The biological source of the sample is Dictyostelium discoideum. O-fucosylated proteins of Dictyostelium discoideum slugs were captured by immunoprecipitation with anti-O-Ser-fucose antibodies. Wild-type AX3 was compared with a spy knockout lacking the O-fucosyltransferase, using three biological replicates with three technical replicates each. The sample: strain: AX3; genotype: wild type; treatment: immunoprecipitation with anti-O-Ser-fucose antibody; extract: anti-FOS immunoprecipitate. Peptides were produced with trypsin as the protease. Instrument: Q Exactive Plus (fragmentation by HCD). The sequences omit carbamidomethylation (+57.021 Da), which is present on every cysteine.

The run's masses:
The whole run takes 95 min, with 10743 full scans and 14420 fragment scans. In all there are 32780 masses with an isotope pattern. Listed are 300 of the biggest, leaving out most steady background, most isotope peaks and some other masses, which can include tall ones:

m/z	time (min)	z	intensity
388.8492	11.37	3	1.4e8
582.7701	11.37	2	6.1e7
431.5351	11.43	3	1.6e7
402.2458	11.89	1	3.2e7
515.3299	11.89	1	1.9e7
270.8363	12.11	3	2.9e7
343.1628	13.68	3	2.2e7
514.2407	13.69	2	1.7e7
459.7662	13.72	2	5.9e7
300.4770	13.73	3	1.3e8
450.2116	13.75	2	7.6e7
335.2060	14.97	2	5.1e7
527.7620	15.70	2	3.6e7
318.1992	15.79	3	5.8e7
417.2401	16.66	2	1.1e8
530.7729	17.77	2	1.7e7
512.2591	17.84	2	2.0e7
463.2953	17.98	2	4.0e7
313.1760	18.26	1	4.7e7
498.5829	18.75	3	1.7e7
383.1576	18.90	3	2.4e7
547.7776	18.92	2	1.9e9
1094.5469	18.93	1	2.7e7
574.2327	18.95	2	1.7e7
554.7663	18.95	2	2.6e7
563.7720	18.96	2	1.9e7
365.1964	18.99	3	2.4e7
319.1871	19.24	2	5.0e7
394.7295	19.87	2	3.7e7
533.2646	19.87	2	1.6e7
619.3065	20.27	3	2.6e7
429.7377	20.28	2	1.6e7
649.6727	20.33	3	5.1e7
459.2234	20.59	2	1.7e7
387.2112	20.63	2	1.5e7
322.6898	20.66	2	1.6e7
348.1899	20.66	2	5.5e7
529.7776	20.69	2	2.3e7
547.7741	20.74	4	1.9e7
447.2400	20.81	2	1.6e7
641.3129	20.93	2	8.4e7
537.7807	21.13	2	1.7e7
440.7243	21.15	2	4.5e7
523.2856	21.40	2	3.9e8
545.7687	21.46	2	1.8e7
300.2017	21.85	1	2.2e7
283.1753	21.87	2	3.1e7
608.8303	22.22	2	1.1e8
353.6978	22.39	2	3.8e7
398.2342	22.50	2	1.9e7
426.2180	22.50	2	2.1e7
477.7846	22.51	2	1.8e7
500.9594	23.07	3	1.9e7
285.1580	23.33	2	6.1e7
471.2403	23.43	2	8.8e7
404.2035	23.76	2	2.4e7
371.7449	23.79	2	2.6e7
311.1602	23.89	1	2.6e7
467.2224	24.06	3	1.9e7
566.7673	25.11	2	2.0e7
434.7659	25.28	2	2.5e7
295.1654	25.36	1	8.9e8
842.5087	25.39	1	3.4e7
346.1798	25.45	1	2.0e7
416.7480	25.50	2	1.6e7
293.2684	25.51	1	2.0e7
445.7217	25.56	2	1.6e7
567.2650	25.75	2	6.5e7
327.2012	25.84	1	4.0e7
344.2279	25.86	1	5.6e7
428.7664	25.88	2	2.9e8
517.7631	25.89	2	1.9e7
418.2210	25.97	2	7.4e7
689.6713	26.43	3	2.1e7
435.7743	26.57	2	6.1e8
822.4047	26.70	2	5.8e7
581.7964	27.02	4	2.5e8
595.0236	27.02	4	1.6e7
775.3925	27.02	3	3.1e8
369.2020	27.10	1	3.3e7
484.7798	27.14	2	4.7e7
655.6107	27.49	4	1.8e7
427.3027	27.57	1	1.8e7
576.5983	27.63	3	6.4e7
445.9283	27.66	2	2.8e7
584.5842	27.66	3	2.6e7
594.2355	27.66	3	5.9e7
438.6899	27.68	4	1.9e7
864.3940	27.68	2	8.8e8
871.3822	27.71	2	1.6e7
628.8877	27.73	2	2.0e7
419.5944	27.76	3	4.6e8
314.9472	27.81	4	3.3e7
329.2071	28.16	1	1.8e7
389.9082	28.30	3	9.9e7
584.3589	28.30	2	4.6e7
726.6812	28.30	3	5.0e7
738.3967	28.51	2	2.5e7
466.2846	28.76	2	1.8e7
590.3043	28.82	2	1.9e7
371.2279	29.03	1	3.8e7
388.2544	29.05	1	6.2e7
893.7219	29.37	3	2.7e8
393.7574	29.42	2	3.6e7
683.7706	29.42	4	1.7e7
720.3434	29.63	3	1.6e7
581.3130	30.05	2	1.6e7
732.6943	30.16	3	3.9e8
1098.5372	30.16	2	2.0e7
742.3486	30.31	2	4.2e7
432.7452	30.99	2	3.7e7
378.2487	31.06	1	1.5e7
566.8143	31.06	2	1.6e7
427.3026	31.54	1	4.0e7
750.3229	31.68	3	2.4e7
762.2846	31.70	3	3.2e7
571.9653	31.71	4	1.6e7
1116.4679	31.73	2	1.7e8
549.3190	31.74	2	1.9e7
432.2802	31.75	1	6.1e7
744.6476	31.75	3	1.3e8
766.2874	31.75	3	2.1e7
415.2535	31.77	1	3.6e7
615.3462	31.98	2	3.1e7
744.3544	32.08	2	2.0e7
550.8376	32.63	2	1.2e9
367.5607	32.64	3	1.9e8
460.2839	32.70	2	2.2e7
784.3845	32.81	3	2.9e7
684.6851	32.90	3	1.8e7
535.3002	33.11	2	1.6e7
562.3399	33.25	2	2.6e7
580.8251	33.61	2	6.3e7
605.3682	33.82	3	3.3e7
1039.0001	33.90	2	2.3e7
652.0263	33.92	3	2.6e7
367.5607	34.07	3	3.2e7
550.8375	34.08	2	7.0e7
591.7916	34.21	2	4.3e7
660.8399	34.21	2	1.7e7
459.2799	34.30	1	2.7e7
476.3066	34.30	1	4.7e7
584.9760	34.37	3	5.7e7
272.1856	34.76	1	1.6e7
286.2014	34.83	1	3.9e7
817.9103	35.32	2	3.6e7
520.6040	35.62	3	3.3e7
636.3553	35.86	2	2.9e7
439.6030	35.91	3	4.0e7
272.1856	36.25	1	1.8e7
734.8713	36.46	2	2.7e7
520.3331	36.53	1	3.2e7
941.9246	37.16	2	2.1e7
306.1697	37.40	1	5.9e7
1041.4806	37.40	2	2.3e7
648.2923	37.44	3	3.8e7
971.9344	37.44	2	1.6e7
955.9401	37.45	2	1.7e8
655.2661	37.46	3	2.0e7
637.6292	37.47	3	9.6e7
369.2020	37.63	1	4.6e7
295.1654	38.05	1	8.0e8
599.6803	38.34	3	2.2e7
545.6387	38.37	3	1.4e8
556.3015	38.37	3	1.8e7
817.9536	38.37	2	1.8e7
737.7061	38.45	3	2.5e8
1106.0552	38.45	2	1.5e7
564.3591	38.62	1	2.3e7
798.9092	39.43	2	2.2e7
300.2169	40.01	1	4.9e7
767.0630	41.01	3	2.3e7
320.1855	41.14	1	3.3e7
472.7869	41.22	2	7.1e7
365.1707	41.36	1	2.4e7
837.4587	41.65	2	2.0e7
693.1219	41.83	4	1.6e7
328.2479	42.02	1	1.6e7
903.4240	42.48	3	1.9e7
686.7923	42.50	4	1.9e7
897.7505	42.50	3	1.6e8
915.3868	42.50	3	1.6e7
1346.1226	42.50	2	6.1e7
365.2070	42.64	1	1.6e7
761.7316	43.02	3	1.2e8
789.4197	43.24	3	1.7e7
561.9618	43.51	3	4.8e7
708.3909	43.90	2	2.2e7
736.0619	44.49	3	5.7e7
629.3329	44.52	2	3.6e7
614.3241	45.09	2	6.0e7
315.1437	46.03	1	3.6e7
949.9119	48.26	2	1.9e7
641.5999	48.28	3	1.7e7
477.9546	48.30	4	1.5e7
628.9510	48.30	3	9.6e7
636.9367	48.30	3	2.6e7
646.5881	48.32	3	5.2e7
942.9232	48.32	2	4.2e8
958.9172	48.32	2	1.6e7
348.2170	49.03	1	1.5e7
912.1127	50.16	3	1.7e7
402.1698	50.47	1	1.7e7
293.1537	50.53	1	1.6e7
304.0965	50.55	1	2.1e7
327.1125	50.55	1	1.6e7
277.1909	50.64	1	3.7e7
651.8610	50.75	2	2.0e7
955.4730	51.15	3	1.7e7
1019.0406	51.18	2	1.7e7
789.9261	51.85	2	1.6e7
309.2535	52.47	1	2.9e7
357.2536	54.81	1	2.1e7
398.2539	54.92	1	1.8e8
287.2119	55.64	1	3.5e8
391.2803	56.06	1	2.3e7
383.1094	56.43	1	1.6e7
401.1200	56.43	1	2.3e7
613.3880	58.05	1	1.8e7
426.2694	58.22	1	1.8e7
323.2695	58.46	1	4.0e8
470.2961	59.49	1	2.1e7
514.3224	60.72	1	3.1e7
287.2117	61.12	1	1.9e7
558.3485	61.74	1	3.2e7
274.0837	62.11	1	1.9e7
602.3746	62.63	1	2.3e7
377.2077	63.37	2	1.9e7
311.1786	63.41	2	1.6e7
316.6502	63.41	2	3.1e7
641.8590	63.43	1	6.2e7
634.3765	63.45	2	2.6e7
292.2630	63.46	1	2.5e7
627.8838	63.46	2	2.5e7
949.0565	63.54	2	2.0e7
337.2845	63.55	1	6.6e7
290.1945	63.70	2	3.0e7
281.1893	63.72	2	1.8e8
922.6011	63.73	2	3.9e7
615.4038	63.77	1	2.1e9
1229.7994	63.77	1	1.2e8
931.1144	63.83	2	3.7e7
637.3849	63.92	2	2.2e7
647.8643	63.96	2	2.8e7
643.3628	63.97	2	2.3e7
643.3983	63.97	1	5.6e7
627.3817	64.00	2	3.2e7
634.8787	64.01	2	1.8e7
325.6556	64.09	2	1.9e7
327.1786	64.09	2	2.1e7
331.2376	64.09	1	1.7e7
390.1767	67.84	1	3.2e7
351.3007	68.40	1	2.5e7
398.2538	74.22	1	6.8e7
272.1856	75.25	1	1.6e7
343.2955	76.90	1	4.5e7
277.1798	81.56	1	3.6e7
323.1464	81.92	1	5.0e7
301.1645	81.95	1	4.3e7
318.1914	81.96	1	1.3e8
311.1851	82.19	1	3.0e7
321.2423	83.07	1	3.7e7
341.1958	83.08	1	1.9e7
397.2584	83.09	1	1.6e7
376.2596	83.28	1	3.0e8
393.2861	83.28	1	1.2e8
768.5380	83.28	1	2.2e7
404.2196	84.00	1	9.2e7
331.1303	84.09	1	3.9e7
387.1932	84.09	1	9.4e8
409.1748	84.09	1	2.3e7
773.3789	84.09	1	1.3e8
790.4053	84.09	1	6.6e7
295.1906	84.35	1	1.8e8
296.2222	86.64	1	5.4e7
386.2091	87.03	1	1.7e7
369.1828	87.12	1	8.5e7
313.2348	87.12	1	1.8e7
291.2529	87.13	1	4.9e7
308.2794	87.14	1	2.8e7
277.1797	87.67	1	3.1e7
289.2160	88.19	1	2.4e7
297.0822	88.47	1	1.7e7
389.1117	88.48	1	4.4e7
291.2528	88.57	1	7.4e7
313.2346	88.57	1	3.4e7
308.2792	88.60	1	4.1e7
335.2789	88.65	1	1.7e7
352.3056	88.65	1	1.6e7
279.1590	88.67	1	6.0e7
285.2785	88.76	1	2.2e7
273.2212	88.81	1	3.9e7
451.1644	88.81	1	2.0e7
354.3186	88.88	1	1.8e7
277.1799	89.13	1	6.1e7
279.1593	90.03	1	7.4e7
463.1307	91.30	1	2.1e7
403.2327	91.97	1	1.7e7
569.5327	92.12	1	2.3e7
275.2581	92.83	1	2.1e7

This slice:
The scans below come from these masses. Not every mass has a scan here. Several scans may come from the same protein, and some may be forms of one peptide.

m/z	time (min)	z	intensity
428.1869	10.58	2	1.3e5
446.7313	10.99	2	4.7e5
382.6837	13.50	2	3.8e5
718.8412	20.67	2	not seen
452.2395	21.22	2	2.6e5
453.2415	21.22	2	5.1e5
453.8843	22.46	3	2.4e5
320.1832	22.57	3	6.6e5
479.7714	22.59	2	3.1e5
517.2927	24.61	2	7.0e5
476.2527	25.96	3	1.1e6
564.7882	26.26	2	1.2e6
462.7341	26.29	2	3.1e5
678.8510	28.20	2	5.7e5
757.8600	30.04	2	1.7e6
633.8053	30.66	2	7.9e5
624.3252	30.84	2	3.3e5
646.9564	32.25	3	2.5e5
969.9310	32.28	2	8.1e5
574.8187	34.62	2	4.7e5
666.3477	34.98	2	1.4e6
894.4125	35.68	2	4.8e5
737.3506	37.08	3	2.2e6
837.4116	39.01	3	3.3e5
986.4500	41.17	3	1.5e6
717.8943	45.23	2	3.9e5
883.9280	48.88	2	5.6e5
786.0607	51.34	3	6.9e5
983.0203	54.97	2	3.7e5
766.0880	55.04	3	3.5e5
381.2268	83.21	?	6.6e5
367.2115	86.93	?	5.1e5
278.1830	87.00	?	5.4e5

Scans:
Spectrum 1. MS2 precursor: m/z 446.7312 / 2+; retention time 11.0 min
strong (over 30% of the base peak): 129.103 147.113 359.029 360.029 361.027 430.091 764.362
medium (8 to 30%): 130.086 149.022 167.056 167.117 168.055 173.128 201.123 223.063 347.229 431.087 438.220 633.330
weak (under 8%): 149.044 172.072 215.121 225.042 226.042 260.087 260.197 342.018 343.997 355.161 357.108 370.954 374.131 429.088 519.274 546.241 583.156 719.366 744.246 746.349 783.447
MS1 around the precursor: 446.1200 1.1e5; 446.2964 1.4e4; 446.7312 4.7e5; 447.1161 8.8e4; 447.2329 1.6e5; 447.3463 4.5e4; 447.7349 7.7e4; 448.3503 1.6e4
Ions assigned: 147.113 is y1 +K, 260.197 is y2 +L, 347.229 is y3 +S, 519.274 is y5 +GD, 633.330 is y6 +N, 764.362 is y7 +M, 546.241 is b5, 746.349 is b7 +SL, 129.103 is y1-H2O, 130.086 is y1-NH3, 438.220 is precursor-NH3 2+, 260.087 is int(GDS), 374.131 is int(NGDS)
Ranking:
* KMNGDSLK - 99%

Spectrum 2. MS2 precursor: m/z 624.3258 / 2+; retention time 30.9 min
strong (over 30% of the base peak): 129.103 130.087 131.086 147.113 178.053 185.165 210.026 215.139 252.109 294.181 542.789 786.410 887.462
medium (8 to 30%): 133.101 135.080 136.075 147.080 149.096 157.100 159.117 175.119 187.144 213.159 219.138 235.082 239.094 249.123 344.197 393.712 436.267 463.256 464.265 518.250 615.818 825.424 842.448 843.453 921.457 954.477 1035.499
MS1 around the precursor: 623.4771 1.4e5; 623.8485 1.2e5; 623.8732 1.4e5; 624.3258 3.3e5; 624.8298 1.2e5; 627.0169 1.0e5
Ions assigned: 147.113 is y1 +K, 294.181 is y2 +F, 921.457 is y7, 1035.499 is y8 +N, 518.250 is y8 2+, 213.159 is b2 +LV, 464.265 is b4 +NH, 825.424 is b7 +FVD, 954.477 is b8 +E, 129.103 is y1-H2O, 130.087 is y1-NH3, 185.165 is a2, 436.267 is a4, 615.818 is precursor-NH3 2+
Ranking:
* LVNHFVDEFK - 99%

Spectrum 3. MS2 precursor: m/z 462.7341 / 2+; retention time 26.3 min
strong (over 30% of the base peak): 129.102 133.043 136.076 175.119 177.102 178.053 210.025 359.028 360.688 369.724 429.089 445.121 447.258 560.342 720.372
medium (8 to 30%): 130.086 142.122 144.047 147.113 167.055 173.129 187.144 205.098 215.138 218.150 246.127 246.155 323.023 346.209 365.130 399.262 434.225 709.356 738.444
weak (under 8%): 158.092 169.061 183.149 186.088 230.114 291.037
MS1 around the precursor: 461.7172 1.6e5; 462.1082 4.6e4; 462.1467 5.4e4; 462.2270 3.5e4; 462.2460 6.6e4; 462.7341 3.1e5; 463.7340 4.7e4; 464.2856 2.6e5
Ions assigned: 147.113 is y1 +K, 218.150 is y2 +A, 346.209 is y4 +GA, 447.258 is y5 +T, 560.342 is y6 +L, 720.372 is y7 +C, 360.688 is y7 2+, 434.225 is y8 2+ +F, 205.098 is b2 +GF, 365.130 is b3 +C, 129.102 is y1-H2O, 130.086 is y1-NH3, 177.102 is a2, 230.114 is int(TGA), 133.043 is imm(C(cam))
Ranking:
* GFCLTGAAK - 99%

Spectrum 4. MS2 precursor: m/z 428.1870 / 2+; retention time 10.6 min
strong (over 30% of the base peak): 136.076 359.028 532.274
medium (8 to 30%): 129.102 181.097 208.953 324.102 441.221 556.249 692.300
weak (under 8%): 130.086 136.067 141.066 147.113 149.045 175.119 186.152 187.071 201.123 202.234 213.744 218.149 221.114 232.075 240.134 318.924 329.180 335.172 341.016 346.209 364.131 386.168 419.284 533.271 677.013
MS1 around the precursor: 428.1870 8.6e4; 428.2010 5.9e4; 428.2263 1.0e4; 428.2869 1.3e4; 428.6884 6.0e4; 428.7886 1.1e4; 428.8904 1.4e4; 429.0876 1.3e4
Ions assigned: 147.113 is y1 +K, 218.149 is y2 +A, 346.209 is y3 +Q, 532.274 is y5 +AD, 692.300 is y6 +C, 324.102 is b2 +YC, 129.102 is y1-H2O, 130.086 is y1-NH3, 201.123 is y2-NH3, 329.180 is y3-NH3, 187.071 is int(AD), 232.075 is int(CA), 386.168 is int(ADQA), 136.076 is imm(Y)
Ranking:
* YCADQAK - 85%

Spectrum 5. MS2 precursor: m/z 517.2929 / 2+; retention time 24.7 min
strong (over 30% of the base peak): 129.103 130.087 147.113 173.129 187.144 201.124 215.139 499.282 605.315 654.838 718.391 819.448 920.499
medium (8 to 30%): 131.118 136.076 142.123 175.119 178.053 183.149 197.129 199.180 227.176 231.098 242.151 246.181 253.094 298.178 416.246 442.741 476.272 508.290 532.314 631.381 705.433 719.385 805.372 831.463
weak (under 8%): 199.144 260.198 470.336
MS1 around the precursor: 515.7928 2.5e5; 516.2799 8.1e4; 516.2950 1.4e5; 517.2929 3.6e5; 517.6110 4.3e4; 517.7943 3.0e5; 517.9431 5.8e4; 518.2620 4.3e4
Ions assigned: 147.113 is y1 +K, 246.181 is y2 +V, 476.272 is y4 +TE, 605.315 is y5 +E, 819.448 is y7 +TL, 920.499 is y8 +T, 215.139 is b2 +IT, 129.103 is y1-H2O, 130.087 is y1-NH3, 197.129 is b2-H2O, 298.178 is b3-H2O, 187.144 is a2, 508.290 is precursor-H2O 2+, 231.098 is int(ET)
Ranking:
* ITTLETEVK - 99%

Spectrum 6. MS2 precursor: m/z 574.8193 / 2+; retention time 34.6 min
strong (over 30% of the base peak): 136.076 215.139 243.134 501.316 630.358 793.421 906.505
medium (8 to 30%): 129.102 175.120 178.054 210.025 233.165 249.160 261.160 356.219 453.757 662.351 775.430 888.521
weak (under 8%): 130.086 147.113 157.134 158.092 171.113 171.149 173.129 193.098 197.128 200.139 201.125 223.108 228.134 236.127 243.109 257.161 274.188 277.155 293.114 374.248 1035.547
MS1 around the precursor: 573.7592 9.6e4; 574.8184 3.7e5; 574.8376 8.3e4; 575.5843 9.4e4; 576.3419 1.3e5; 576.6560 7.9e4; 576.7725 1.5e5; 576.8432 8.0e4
Ions assigned: 175.120 is y1 +R, 274.188 is y2 +V, 501.316 is y5 +GGI, 630.358 is y6 +E, 793.421 is y7 +Y, 906.505 is y8 +I, 453.757 is y8 2+, 1035.547 is y9 +E, 243.134 is b2 +LE, 356.219 is b3 +I, 158.092 is y1-NH3, 257.161 is y2-NH3, 215.139 is a2, 171.113 is int(GI), 228.134 is int(GGI), 249.160 is int(IY-CO), 277.155 is int(IY), 293.114 is int(YE), 136.076 is imm(Y)
Ranking:
* LEIYEGGIVR - 99%

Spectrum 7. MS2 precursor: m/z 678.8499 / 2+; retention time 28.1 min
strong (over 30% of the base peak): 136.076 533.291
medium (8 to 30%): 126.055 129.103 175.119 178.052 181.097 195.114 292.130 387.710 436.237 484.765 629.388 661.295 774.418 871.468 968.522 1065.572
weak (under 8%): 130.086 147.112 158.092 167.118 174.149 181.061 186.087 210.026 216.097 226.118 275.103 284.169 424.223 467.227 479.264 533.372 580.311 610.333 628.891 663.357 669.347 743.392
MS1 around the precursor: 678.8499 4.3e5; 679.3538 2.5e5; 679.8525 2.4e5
Ions assigned: 147.112 is y1 +K, 479.264 is y4 +QFG, 580.311 is y5 +T, 774.418 is y7 +PP, 387.710 is y7 2+, 871.468 is y8 +P, 436.237 is y8 2+, 968.522 is y9 +P, 484.765 is y9 2+, 1065.572 is y10 +P, 533.291 is y10 2+, 292.130 is b2 +YQ, 129.103 is y1-H2O, 130.086 is y1-NH3, 275.103 is b2-NH3, 167.118 is int(PP-CO), 195.114 is int(PP), 226.118 is int(QP), 424.223 is int(PPTQ), 136.076 is imm(Y)
Ranking:
* YQPPPPPTQFGK - 99%

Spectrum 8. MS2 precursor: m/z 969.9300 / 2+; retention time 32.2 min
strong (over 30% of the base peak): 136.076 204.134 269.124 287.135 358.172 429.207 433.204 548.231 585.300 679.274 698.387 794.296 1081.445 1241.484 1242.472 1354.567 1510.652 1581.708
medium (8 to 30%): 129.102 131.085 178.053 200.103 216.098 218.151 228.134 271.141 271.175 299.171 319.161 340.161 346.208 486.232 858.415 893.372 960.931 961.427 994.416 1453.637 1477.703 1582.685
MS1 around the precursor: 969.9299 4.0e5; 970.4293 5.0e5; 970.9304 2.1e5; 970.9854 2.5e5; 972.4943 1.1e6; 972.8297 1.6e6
Ions assigned: 204.134 is y2 +GK, 319.161 is y3 +D, 433.204 is y4 +N, 548.231 is y5 +D, 679.274 is y6 +M, 794.296 is y7 +D, 893.372 is y8 +V, 994.416 is y9 +T, 1081.445 is y10 +S, 1241.484 is y11 +C, 1354.567 is y12 +L, 1453.637 is y13 +V, 1510.652 is y14 +G, 1581.708 is y15 +A, 287.135 is b3 +ASQ, 358.172 is b4 +A, 429.207 is b5 +A, 486.232 is b6 +G, 585.300 is b7 +V, 698.387 is b8 +L, 858.415 is b9 +C, 129.102 is y1-H2O, 269.124 is b3-H2O, 340.161 is b4-H2O, 960.931 is precursor-H2O 2+, 961.427 is precursor-NH3 2+, 200.103 is int(QA), 216.098 is int(SQ), 228.134 is int(AGV), 271.141 is int(QAA), 299.171 is int(AAGV)
Ranking:
* ASQAAGVLCSTVDMDNDGK - 99%

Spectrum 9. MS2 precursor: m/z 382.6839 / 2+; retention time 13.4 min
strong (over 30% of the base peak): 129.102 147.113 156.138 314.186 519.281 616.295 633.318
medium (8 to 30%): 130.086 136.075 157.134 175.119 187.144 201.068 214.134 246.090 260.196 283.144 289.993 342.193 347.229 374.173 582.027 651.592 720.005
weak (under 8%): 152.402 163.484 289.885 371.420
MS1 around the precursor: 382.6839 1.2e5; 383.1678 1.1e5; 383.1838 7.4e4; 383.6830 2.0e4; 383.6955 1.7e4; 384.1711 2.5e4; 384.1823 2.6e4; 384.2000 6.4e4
Compared with scan 1, the neutral mass is about 128.09 Da lighter. The peaks in common include that scan's y1, y2, y3, y5 and y6.
Ions assigned: 147.113 is y1 +K, 260.196 is y2 +L, 347.229 is y3 +S, 519.281 is y5 +GD, 633.318 is y6 +N, 246.090 is b2 +MN, 129.102 is y1-H2O, 130.086 is y1-NH3, 616.295 is y6-NH3, 374.173 is precursor-NH3 2+
Ranking:
* MNGDSLK - 99%

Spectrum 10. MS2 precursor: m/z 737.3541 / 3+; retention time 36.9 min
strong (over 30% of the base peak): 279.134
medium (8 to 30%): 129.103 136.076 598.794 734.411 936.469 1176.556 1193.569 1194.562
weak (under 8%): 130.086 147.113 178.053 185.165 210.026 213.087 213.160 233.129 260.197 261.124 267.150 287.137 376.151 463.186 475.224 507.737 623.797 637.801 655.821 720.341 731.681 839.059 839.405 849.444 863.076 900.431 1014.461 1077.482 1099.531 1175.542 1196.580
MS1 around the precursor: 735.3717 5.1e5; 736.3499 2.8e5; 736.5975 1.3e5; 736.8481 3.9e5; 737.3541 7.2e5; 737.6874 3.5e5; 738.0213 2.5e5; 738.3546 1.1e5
Ions assigned: 147.113 is y1 +K, 260.197 is y2 +L, 734.411 is y6, 849.444 is y7 +D, 936.469 is y8 +S, 1099.531 is y9 +Y, 1196.580 is y10 +P, 598.794 is y10 2+, 655.821 is y11 2+ +N, 900.431 is b7, 1014.461 is b8 +N, 507.737 is b8 2+, 637.801 is b10 2+ +PY, 129.103 is y1-H2O, 130.086 is y1-NH3, 720.341 is b6-NH3, 267.150 is a2, 731.681 is precursor-NH3 3+, 376.151 is int(PDY), 463.186 is int(PYSD), 136.076 is imm(Y)
Ranking:
* FFKEQGYNPYSDPDYVLK - 90%

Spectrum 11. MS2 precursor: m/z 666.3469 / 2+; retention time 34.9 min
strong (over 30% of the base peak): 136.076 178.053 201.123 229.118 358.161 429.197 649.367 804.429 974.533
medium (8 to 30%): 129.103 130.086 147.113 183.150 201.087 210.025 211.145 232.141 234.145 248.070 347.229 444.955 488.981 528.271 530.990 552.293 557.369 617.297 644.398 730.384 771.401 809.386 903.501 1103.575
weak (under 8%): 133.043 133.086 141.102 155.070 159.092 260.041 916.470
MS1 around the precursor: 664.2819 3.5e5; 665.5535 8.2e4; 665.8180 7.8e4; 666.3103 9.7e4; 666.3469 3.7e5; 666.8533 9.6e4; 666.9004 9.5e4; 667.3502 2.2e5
Ions assigned: 147.113 is y1 +K, 234.145 is y2 +S, 347.229 is y3 +I, 557.369 is y5 +PI, 644.398 is y6 +S, 804.429 is y7 +C, 903.501 is y8 +V, 974.533 is y9 +A, 1103.575 is y10 +E, 552.293 is y10 2+, 229.118 is b2 +DL, 358.161 is b3 +E, 429.197 is b4 +A, 528.271 is b5 +V, 129.103 is y1-H2O, 130.086 is y1-NH3, 201.123 is a2, 183.150 is int(PI-CO), 201.087 is int(EA), 211.145 is int(PI), 248.070 is int(CS), 133.043 is imm(C(cam))
Ranking:
* DLEAVCSPIISK - 99%

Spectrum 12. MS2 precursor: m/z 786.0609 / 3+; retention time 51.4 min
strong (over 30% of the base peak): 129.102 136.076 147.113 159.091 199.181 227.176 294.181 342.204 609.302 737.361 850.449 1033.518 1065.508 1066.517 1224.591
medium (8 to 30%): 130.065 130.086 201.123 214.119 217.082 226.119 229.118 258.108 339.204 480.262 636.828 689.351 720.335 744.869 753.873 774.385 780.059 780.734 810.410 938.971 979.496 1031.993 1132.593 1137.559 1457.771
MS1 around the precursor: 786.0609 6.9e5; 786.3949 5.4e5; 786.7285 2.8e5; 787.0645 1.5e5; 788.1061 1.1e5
Ions assigned: 147.113 is y1 +K, 294.181 is y2 +F, 480.262 is y3 +W, 609.302 is y4 +E, 737.361 is y5 +Q, 850.449 is y6 +L, 979.496 is y7 +E, 1066.517 is y8 +S, 1137.559 is y9 +A, 1224.591 is y10 +S, 1065.508 is y18 2+, 227.176 is b2 +II, 342.204 is b3 +D, 1033.518 is b9, 1132.593 is b10 +V, 689.351 is b13 2+ +SAS, 753.873 is b14 2+ +E, 810.410 is b15 2+ +L, 938.971 is b17 2+ +QE, 1031.993 is b18 2+ +W, 129.102 is y1-H2O, 130.086 is y1-NH3, 720.335 is y5-NH3, 636.828 is b12-H2O 2+, 744.869 is b14-H2O 2+, 199.181 is a2, 780.059 is precursor-H2O 3+, 201.123 is int(ID-CO), 217.082 is int(SE), 229.118 is int(ID), 258.108 is int(QE), 136.076 is imm(Y), 159.091 is imm(W)
Ranking:
* IIDLDKDGYVSASELQEWFK - 99%

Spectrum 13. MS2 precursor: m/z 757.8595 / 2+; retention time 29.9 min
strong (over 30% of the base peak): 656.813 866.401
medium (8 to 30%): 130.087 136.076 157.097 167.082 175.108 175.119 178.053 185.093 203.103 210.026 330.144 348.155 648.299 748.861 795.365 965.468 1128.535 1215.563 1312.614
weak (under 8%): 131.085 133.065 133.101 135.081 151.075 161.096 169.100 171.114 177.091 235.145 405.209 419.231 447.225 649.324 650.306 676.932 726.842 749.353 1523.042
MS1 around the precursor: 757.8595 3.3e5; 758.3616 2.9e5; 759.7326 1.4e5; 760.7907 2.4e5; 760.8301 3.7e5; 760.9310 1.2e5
Ions assigned: 175.119 is y1 +R, 405.209 is y3 +TE, 648.299 is y5 +NE, 795.365 is y6 +F, 866.401 is y7 +A, 965.468 is y8 +V, 1128.535 is y9 +Y, 1215.563 is y10 +S, 1312.614 is y11 +P, 656.813 is y11 2+, 203.103 is b2 +TT, 649.324 is b6, 185.093 is b2-H2O, 175.108 is a2, 748.861 is precursor-H2O 2+, 749.353 is precursor-NH3 2+, 171.114 is int(VA), 330.144 is int(PSY-H2O), 348.155 is int(PSY), 447.225 is int(PSYV), 136.076 is imm(Y)
Ranking:
* TTPSYVAFNETER - 99%

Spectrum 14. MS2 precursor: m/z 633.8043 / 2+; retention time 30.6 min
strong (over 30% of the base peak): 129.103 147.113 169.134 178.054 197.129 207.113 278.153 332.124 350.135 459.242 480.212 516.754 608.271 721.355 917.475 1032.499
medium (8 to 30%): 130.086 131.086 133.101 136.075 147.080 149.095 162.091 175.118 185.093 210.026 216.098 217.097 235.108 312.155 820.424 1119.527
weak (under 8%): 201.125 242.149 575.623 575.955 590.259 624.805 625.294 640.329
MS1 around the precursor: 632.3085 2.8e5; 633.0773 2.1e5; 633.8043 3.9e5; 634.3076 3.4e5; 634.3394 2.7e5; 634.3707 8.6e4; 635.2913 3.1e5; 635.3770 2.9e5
Ions assigned: 147.113 is y1 +K, 278.153 is y2 +M, 480.212 is y4 +SD, 608.271 is y5 +Q, 721.355 is y6 +I, 820.424 is y7 +V, 917.475 is y8 +P, 459.242 is y8 2+, 1032.499 is y9 +D, 516.754 is y9 2+, 1119.527 is y10 +S, 235.108 is b2 +FS, 350.135 is b3 +D, 129.103 is y1-H2O, 130.086 is y1-NH3, 590.259 is y5-H2O, 217.097 is b2-H2O, 332.124 is b3-H2O, 207.113 is a2, 624.805 is precursor-H2O 2+, 625.294 is precursor-NH3 2+, 169.134 is int(PV-CO), 197.129 is int(PV), 216.098 is int(QS), 242.149 is int(IQ), 312.155 is int(DPV), 640.329 is int(PVIQSD)
Ranking:
* FSDPVIQSDMK - 99%

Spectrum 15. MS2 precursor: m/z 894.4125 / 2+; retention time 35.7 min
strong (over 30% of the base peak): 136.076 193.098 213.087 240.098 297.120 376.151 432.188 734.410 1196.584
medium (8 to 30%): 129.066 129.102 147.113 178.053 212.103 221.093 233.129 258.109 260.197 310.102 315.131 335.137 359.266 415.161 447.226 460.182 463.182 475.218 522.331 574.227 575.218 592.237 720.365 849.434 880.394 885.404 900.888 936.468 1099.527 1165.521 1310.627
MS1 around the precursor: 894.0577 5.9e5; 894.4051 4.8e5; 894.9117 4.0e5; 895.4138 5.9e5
Against scan 10, the neutral mass is about 422.23 Da lighter. Recurring here: that scan's y1, y2, y6, y7, y8, y9 and y10. Moved by the same mass: scan 10's b8 to 592.237 (b5 here).
Ions assigned: 147.113 is y1 +K, 260.197 is y2 +L, 359.266 is y3 +V, 522.331 is y4 +Y, 734.410 is y6 +PD, 849.434 is y7 +D, 936.468 is y8 +S, 1099.527 is y9 +Y, 1196.584 is y10 +P, 1310.627 is y11 +N, 258.109 is b2 +EQ, 315.131 is b3 +G, 592.237 is b5 +YN, 129.102 is y1-H2O, 240.098 is b2-H2O, 297.120 is b3-H2O, 460.182 is b4-H2O, 574.227 is b5-H2O, 885.404 is precursor-H2O 2+, 193.098 is int(GY-CO), 212.103 is int(NP), 213.087 is int(DP), 221.093 is int(GY), 335.137 is int(GYN), 376.151 is int(PDY), 432.188 is int(GYNP), 463.182 is int(PYSD), 475.218 is int(PDYV), 136.076 is imm(Y)
Ranking:
* EQGYNPYSDPDYVLK - 99%

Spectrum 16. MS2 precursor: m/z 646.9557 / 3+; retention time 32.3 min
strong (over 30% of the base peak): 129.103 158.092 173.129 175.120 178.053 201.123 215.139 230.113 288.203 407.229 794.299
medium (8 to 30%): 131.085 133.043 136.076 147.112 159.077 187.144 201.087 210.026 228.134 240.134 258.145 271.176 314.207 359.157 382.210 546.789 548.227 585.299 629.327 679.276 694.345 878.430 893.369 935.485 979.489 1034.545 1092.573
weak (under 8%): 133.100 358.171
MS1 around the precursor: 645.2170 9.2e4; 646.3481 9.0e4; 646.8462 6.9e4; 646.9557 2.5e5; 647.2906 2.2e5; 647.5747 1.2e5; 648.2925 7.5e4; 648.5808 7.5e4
Same neutral mass as scan 8, in a different charge state and at about the same time. Shared peaks include that scan's b4, b7, y5, y6, y7 and y8.
Ions assigned: 147.112 is y1 +K, 548.227 is y5, 679.276 is y6 +M, 794.299 is y7 +D, 893.369 is y8 +V, 159.077 is b2 +AS, 358.171 is b4 +QA, 585.299 is b7 +AGV, 129.103 is y1-H2O, 133.043 is imm(C(cam))
Ranking:
* ASQAAGVLCSTVDMDNDGK - 90%

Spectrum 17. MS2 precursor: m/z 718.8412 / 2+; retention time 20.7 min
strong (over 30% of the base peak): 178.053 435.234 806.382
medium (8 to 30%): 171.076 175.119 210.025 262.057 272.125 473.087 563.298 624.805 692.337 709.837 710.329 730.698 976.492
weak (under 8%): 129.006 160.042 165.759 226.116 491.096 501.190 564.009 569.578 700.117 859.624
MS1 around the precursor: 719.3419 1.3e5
Ions assigned: 175.119 is y1 +R, 435.234 is y3 +PY, 563.298 is y4 +Q, 692.337 is y5 +E, 806.382 is y6 +N, 976.492 is y8 +GI, 624.805 is y11 2+ +TGN, 171.076 is b2-H2O, 272.125 is b3-H2O, 501.190 is b6-NH3, 709.837 is precursor-H2O 2+, 710.329 is precursor-NH3 2+
Ranking:
* STTGNGINEQPYR - 99%

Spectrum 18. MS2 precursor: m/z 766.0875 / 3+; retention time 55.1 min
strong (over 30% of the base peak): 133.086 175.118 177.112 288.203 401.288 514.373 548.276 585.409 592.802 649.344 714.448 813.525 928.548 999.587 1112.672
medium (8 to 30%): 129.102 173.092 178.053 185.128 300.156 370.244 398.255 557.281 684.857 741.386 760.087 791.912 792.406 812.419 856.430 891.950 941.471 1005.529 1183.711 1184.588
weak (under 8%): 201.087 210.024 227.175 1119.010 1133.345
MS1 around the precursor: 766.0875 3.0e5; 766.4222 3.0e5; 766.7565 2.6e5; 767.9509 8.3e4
Ions assigned: 175.118 is y1 +R, 288.203 is y2 +L, 401.288 is y3 +L, 514.373 is y4 +L, 585.409 is y5 +A, 714.448 is y6 +E, 813.525 is y7 +V, 928.548 is y8 +D, 999.587 is y9 +A, 1112.672 is y10 +L, 1183.711 is y11 +A, 370.244 is b3 +KQI, 741.386 is b6 +EQN, 812.419 is b7 +A, 941.471 is b8 +E, 557.281 is b10 2+ +TA, 1184.588 is b11 +A, 592.802 is b11 2+, 649.344 is b12 2+ +L, 684.857 is b13 2+ +A, 791.912 is b15 2+ +DV, 856.430 is b16 2+ +E, 891.950 is b17 2+ +A, 398.255 is y7-H2O 2+, 177.112 is b3-NH3 2+, 548.276 is b10-H2O 2+, 760.087 is precursor-H2O 3+, 173.092 is int(TA), 185.128 is int(AL), 201.087 is int(AE), 227.175 is int(LL), 300.156 is int(LAD)
Ranking:
* KQIEQNAETAALADVEALLLR - 99%

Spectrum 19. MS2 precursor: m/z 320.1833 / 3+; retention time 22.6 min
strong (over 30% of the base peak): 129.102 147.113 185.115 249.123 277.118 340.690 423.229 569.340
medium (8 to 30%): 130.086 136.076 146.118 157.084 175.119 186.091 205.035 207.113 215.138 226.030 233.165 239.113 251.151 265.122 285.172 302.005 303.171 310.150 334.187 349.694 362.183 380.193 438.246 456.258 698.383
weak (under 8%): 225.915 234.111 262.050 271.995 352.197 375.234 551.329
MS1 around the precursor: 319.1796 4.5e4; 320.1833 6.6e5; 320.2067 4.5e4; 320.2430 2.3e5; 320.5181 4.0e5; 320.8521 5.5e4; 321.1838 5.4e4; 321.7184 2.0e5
Ions assigned: 147.113 is y1 +K, 456.258 is y4 +HTA, 569.340 is y5 +I, 285.172 is y5 2+, 698.383 is y6 +E, 349.694 is y6 2+, 423.229 is y7 2+ +F, 129.102 is y1-H2O, 130.086 is y1-NH3, 438.246 is y4-H2O, 551.329 is y5-H2O, 340.690 is y6-H2O 2+, 233.165 is a2, 239.113 is int(HT), 249.123 is int(FE-CO), 251.151 is int(IH), 277.118 is int(FE), 310.150 is int(HTA), 334.187 is int(IHT-H2O), 352.197 is int(IHT), 362.183 is int(EIH-H2O), 380.193 is int(EIH)
Ranking:
* IFEIHTAK - 99%

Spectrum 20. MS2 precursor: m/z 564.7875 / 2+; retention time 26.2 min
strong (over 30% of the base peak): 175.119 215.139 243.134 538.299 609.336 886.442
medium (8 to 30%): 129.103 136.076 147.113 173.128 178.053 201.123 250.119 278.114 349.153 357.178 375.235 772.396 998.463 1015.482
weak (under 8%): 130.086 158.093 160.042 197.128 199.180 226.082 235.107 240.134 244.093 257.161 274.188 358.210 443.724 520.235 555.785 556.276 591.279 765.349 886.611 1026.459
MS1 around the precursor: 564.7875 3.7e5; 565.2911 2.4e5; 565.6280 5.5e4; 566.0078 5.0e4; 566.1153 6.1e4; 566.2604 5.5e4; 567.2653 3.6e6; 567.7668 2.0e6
Ions assigned: 175.119 is y1 +R, 274.188 is y2 +V, 375.235 is y3 +T, 538.299 is y4 +Y, 609.336 is y5 +A, 772.396 is y6 +Y, 886.442 is y7 +N, 443.724 is y7 2+, 1015.482 is y8 +E, 243.134 is b2 +LE, 357.178 is b3 +N, 520.235 is b4 +Y, 591.279 is b5 +A, 158.093 is y1-NH3, 257.161 is y2-NH3, 358.210 is y3-NH3, 998.463 is y8-NH3, 215.139 is a2, 555.785 is precursor-H2O 2+, 556.276 is precursor-NH3 2+, 173.128 is int(TV-CO), 201.123 is int(TV), 226.082 is int(EN-H2O), 235.107 is int(YA), 244.093 is int(EN), 250.119 is int(NY-CO), 278.114 is int(NY), 349.153 is int(NYA), 136.076 is imm(Y)
Ranking:
* LENYAYTVR - 99%

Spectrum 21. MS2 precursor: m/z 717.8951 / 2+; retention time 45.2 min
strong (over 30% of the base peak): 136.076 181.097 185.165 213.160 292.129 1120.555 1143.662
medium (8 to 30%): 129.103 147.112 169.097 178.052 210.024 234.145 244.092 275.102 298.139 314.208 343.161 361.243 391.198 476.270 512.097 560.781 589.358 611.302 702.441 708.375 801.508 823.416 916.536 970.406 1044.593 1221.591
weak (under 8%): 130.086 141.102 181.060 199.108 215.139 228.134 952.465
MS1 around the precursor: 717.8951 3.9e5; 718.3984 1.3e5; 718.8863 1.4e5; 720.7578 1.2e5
Ions assigned: 147.112 is y1 +K, 361.243 is y3 +TI, 476.270 is y4 +D, 589.358 is y5 +L, 702.441 is y6 +L, 801.508 is y7 +V, 916.536 is y8 +D, 1044.593 is y9 +Q, 1143.662 is y10 +V, 292.129 is b2 +YQ, 391.198 is b3 +V, 129.103 is y1-H2O, 130.086 is y1-NH3, 275.102 is b2-NH3, 215.139 is int(TI), 228.134 is int(QV), 244.092 is int(QD), 343.161 is int(VQD), 136.076 is imm(Y)
Ranking:
* YQVQDVLLDTIK - 99%
Probably co-isolated: VLTPAEFAEEISK, charge 2, m/z 717.38; its peaks: 213.160 is b2, 234.145 is y2, 314.208 is b3, 823.416 is y7, 952.465 is y8, 1120.555 is y10

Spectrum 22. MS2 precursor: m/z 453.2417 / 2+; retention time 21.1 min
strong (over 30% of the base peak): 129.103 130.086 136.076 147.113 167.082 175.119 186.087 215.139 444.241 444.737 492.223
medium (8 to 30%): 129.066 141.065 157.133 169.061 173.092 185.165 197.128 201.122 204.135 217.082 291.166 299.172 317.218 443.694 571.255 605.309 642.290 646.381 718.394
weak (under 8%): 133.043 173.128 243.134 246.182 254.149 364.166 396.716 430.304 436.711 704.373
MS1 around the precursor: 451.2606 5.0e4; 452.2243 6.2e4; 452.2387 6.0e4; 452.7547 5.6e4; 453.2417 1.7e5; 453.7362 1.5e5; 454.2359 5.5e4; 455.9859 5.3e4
Ions assigned: 147.113 is y1 +K, 364.166 is y3 +GC, 492.223 is y5 +GA, 605.309 is y6 +L, 718.394 is y7 +L, 186.087 is b2 +AN, 299.172 is b3 +L, 129.103 is y1-H2O, 130.086 is y1-NH3, 169.061 is b2-NH3, 133.043 is imm(C(cam))
Ranking:
* ANLLGAGCK selected as M+2 - 90%
* QMSEIAVK - 5%

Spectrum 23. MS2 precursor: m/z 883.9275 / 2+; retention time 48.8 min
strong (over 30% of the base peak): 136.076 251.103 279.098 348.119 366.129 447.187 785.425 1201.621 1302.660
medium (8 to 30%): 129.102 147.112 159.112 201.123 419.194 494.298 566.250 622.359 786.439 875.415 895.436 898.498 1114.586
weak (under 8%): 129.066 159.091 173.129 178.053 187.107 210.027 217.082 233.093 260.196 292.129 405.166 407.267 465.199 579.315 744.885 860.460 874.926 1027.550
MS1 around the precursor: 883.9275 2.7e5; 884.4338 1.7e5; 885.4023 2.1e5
Ions assigned: 147.112 is y1 +K, 260.196 is y2 +L, 407.267 is y3 +F, 494.298 is y4 +S, 622.359 is y5 +Q, 785.425 is y6 +Y, 898.498 is y7 +I, 1027.550 is y8 +E, 1114.586 is y9 +S, 1201.621 is y10 +S, 1302.660 is y11 +T, 744.885 is y13 2+ +SV, 279.098 is b2 +DY, 366.129 is b3 +S, 465.199 is b4 +V, 566.250 is b5 +T, 129.102 is y1-H2O, 348.119 is b3-H2O, 447.187 is b4-H2O, 251.103 is a2, 874.926 is precursor-H2O 2+, 875.415 is precursor-NH3 2+, 159.112 is int(SV-CO), 173.129 is int(VT-CO), 187.107 is int(SV), 201.123 is int(VT), 217.082 is int(SE), 292.129 is int(YQ), 405.166 is int(TSSE), 136.076 is imm(Y)
Ranking:
* DYSVTSSEIYQSFLK - 99%

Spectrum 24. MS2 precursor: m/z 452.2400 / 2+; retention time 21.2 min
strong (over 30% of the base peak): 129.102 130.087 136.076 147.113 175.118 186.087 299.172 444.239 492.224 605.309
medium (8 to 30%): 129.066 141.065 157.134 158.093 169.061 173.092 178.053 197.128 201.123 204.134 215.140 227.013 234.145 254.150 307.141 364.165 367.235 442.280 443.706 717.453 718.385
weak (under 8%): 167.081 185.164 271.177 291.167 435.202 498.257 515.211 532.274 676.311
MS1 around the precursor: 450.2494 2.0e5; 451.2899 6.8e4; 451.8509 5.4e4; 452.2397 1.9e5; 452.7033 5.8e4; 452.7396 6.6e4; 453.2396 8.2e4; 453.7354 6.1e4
Ions assigned: 147.113 is y1 +K, 307.141 is y2 +C, 364.165 is y3 +G, 435.202 is y4 +A, 492.224 is y5 +G, 605.309 is y6 +L, 718.385 is y7 +L, 186.087 is b2 +AN, 299.172 is b3 +L, 129.102 is y1-H2O, 130.087 is y1-NH3, 169.061 is b2-NH3, 158.093 is a2, 271.177 is a3, 129.066 is int(GA)
Ranking:
* ANLLGAGCK - 99%

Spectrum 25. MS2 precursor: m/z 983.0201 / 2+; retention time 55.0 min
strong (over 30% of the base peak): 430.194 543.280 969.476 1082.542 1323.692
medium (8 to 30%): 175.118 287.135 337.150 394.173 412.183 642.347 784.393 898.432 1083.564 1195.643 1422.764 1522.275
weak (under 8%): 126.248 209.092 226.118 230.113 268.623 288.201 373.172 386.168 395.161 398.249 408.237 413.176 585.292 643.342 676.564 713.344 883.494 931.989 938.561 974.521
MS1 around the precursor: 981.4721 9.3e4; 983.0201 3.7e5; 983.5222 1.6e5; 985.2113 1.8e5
Ions assigned: no assignments
Ranking: unassigned

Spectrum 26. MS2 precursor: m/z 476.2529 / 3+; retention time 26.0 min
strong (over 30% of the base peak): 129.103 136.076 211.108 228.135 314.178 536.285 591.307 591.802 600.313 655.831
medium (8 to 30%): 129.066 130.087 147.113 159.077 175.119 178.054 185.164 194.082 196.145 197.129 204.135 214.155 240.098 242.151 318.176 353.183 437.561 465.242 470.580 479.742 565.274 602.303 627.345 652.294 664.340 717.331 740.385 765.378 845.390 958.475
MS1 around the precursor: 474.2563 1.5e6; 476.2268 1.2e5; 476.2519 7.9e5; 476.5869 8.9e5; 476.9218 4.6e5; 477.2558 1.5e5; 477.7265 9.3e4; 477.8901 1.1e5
Ions assigned: 147.113 is y1 +K, 204.135 is y2 +G, 318.176 is y3 +N, 465.242 is y4 +F, 602.303 is y5 +H, 717.331 is y6 +D, 845.390 is y7 +Q, 958.475 is y8 +L, 479.742 is y8 2+, 536.285 is y9 2+ +L, 600.313 is y10 2+ +Q, 664.340 is y11 2+ +Q, 228.135 is b2 +VQ, 129.103 is y1-H2O, 130.087 is y1-NH3, 591.307 is y10-H2O 2+, 591.802 is y10-NH3 2+, 655.831 is y11-NH3 2+, 211.108 is b2-NH3, 470.580 is precursor-NH3 3+, 214.155 is int(QL-CO), 242.151 is int(QL)
Ranking:
* VQQLLQDHFNGK - 99%

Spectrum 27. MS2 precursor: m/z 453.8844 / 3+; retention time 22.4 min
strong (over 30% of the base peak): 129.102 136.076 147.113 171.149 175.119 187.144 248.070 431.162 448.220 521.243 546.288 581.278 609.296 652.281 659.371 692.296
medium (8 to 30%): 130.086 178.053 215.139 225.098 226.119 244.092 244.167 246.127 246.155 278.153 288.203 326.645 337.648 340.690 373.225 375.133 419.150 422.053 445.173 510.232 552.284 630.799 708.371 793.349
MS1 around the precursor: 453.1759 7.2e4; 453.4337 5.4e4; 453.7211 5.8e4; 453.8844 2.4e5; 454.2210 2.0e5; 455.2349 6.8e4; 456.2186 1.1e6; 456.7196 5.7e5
Ions assigned: 147.113 is y1 +K, 278.153 is y2 +M, 521.243 is y4 +NE, 652.281 is y5 +M, 326.645 is y5 2+, 630.799 is y11 2+, 552.284 is b5, 609.296 is b6 +G, 708.371 is b7 +V, 129.102 is y1-H2O, 130.086 is y1-NH3, 510.232 is y9-NH3 2+, 375.133 is int(MNE)
Ranking:
* VSHEVGVMNEMK - 99%

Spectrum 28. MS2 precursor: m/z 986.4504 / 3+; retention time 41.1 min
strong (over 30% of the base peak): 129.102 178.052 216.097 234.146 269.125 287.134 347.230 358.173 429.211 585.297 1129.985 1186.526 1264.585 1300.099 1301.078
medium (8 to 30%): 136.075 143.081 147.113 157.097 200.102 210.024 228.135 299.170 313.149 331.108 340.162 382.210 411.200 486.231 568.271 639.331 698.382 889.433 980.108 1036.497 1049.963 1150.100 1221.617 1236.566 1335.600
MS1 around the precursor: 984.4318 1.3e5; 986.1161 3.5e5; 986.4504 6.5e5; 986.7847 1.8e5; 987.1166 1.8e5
Ions assigned: 147.113 is y1 +K, 234.146 is y2 +S, 347.230 is y3 +I, 639.331 is y5 +YE, 889.433 is y7 +SY, 1036.497 is y8 +F, 1221.617 is y10 +GK, 1049.963 is y18 2+, 1129.985 is y19 2+ +C, 1186.526 is y20 2+ +L, 1264.585 is y22 2+ +GV, 1300.099 is y23 2+ +A, 1335.600 is y24 2+ +A, 287.134 is b3 +ASQ, 358.173 is b4 +A, 429.211 is b5 +A, 486.231 is b6 +G, 585.297 is b7 +V, 698.382 is b8 +L, 129.102 is y1-H2O, 269.125 is b3-H2O, 340.162 is b4-H2O, 411.200 is b5-H2O, 568.271 is b7-NH3, 980.108 is precursor-H2O 3+, 143.081 is int(AA), 157.097 is int(GV), 200.102 is int(QA), 216.097 is int(SQ), 228.135 is int(AGV), 299.170 is int(AAGV), 136.075 is imm(Y)
Ranking:
* ASQAAGVLCSTVDMDNDGKFSYYEISK selected as M+1 - 99%

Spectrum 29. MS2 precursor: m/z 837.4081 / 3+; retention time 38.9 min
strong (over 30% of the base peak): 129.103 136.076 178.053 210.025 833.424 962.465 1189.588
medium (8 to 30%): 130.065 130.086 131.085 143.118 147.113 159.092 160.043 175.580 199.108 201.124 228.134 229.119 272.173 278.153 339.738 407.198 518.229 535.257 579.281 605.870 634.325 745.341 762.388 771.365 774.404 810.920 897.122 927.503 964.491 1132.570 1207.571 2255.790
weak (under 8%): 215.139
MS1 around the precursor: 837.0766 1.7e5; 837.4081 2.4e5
Ions assigned: 147.113 is y1 +K, 278.153 is y2 +M, 407.198 is y3 +E, 535.257 is y4 +Q, 634.325 is y5 +V, 762.388 is y6 +Q, 833.424 is y7 +A, 962.465 is y8 +E, 1132.570 is y10 +GL, 1189.588 is y11 +G, 229.119 is b2 +VE, 1207.571 is b11, 129.103 is y1-H2O, 130.086 is y1-NH3, 518.229 is y4-NH3, 201.124 is a2, 199.108 is int(PT), 228.134 is int(QV), 136.076 is imm(Y)
Ranking:
* VEKAPTESYSDIGGLEAQVQEMK selected as M+1 - 99%

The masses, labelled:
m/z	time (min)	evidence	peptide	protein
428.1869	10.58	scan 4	YCADQAK	cbpG
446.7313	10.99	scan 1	KMNGDSLK	cbpG
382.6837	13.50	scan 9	MNGDSLK	cbpG
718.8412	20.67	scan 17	STTGNGINEQPYR	modA
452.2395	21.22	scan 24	ANLLGAGCK	proS
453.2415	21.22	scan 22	ANLLGAGCK selected as M+2	proS
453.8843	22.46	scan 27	VSHEVGVMNEMK	modA
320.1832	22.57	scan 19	IFEIHTAK	psmC1
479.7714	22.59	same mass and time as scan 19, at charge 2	IFEIHTAK	psmC1
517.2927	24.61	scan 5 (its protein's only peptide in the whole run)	ITTLETEVK	UBZ4-type domain-containing protein (Q54ND4) (rests on one peptide)
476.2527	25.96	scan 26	VQQLLQDHFNGK	hspE-1
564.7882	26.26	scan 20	LENYAYTVR	hspE-1
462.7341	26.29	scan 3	GFCLTGAAK	proS
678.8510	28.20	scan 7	YQPPPPPTQFGK	psmC1
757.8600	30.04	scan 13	TTPSYVAFNETER	hspE-1
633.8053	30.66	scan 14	FSDPVIQSDMK	hspE-1
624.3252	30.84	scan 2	LVNHFVDEFK	hspE-1 (or a close relative)
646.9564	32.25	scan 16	ASQAAGVLCSTVDMDNDGK	cbpG
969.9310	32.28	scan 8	ASQAAGVLCSTVDMDNDGK	cbpG
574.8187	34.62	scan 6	LEIYEGGIVR	modA
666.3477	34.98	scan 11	DLEAVCSPIISK	hspE-1
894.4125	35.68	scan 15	EQGYNPYSDPDYVLK	cbpG
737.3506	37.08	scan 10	FFKEQGYNPYSDPDYVLK	cbpG
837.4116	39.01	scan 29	VEKAPTESYSDIGGLEAQVQEMK selected as M+1	psmC1
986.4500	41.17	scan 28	ASQAAGVLCSTVDMDNDGKFSYYEISK selected as M+1	cbpG
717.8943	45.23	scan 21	YQVQDVLLDTIK	modA
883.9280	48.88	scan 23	DYSVTSSEIYQSFLK	cbpG
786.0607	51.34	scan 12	IIDLDKDGYVSASELQEWFK	cbpG
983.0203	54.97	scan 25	unknown	-
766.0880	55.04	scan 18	KQIEQNAETAALADVEALLLR	cbpG
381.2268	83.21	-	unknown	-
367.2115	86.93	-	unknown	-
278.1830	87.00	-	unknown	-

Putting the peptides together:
- Scans 1, 4, 8, 9, 10, 12, 15, 16, 18, 23 and 28: 10 peptides of Calcium-binding protein G (cbpG, Q54QT8). These scans cover residues 26-103 and 120-157 of its 169 residues.
- Scans 2, 11, 13, 14, 20 and 26: 6 peptides of Heat shock cognate 70 kDa protein 2 (hspE-1, Q557E0). These scans cover residues 35-47, 76-86, 236-245, 345-356, 541-549 and 597-608 of its 632 residues. 1 of the peptides could also come from a close relative.
- Scans 3, 22 and 24: 2 peptides of proline--tRNA ligase (proS, Q54Q07). These scans cover residues 43-51 and 500-508 of its 548 residues.
- Scans 6, 17, 21 and 27: 4 peptides of Neutral alpha-glucosidase AB (modA, Q94502). These scans cover residues 43-54, 93-102, 117-128 and 279-291 of its 943 residues.
- Scans 7, 19 and 29: 3 peptides of 26S proteasome regulatory subunit 4 homolog (psmC1, Q55BV5). These scans cover residues 21-32, 175-197 and 363-370 of its 439 residues.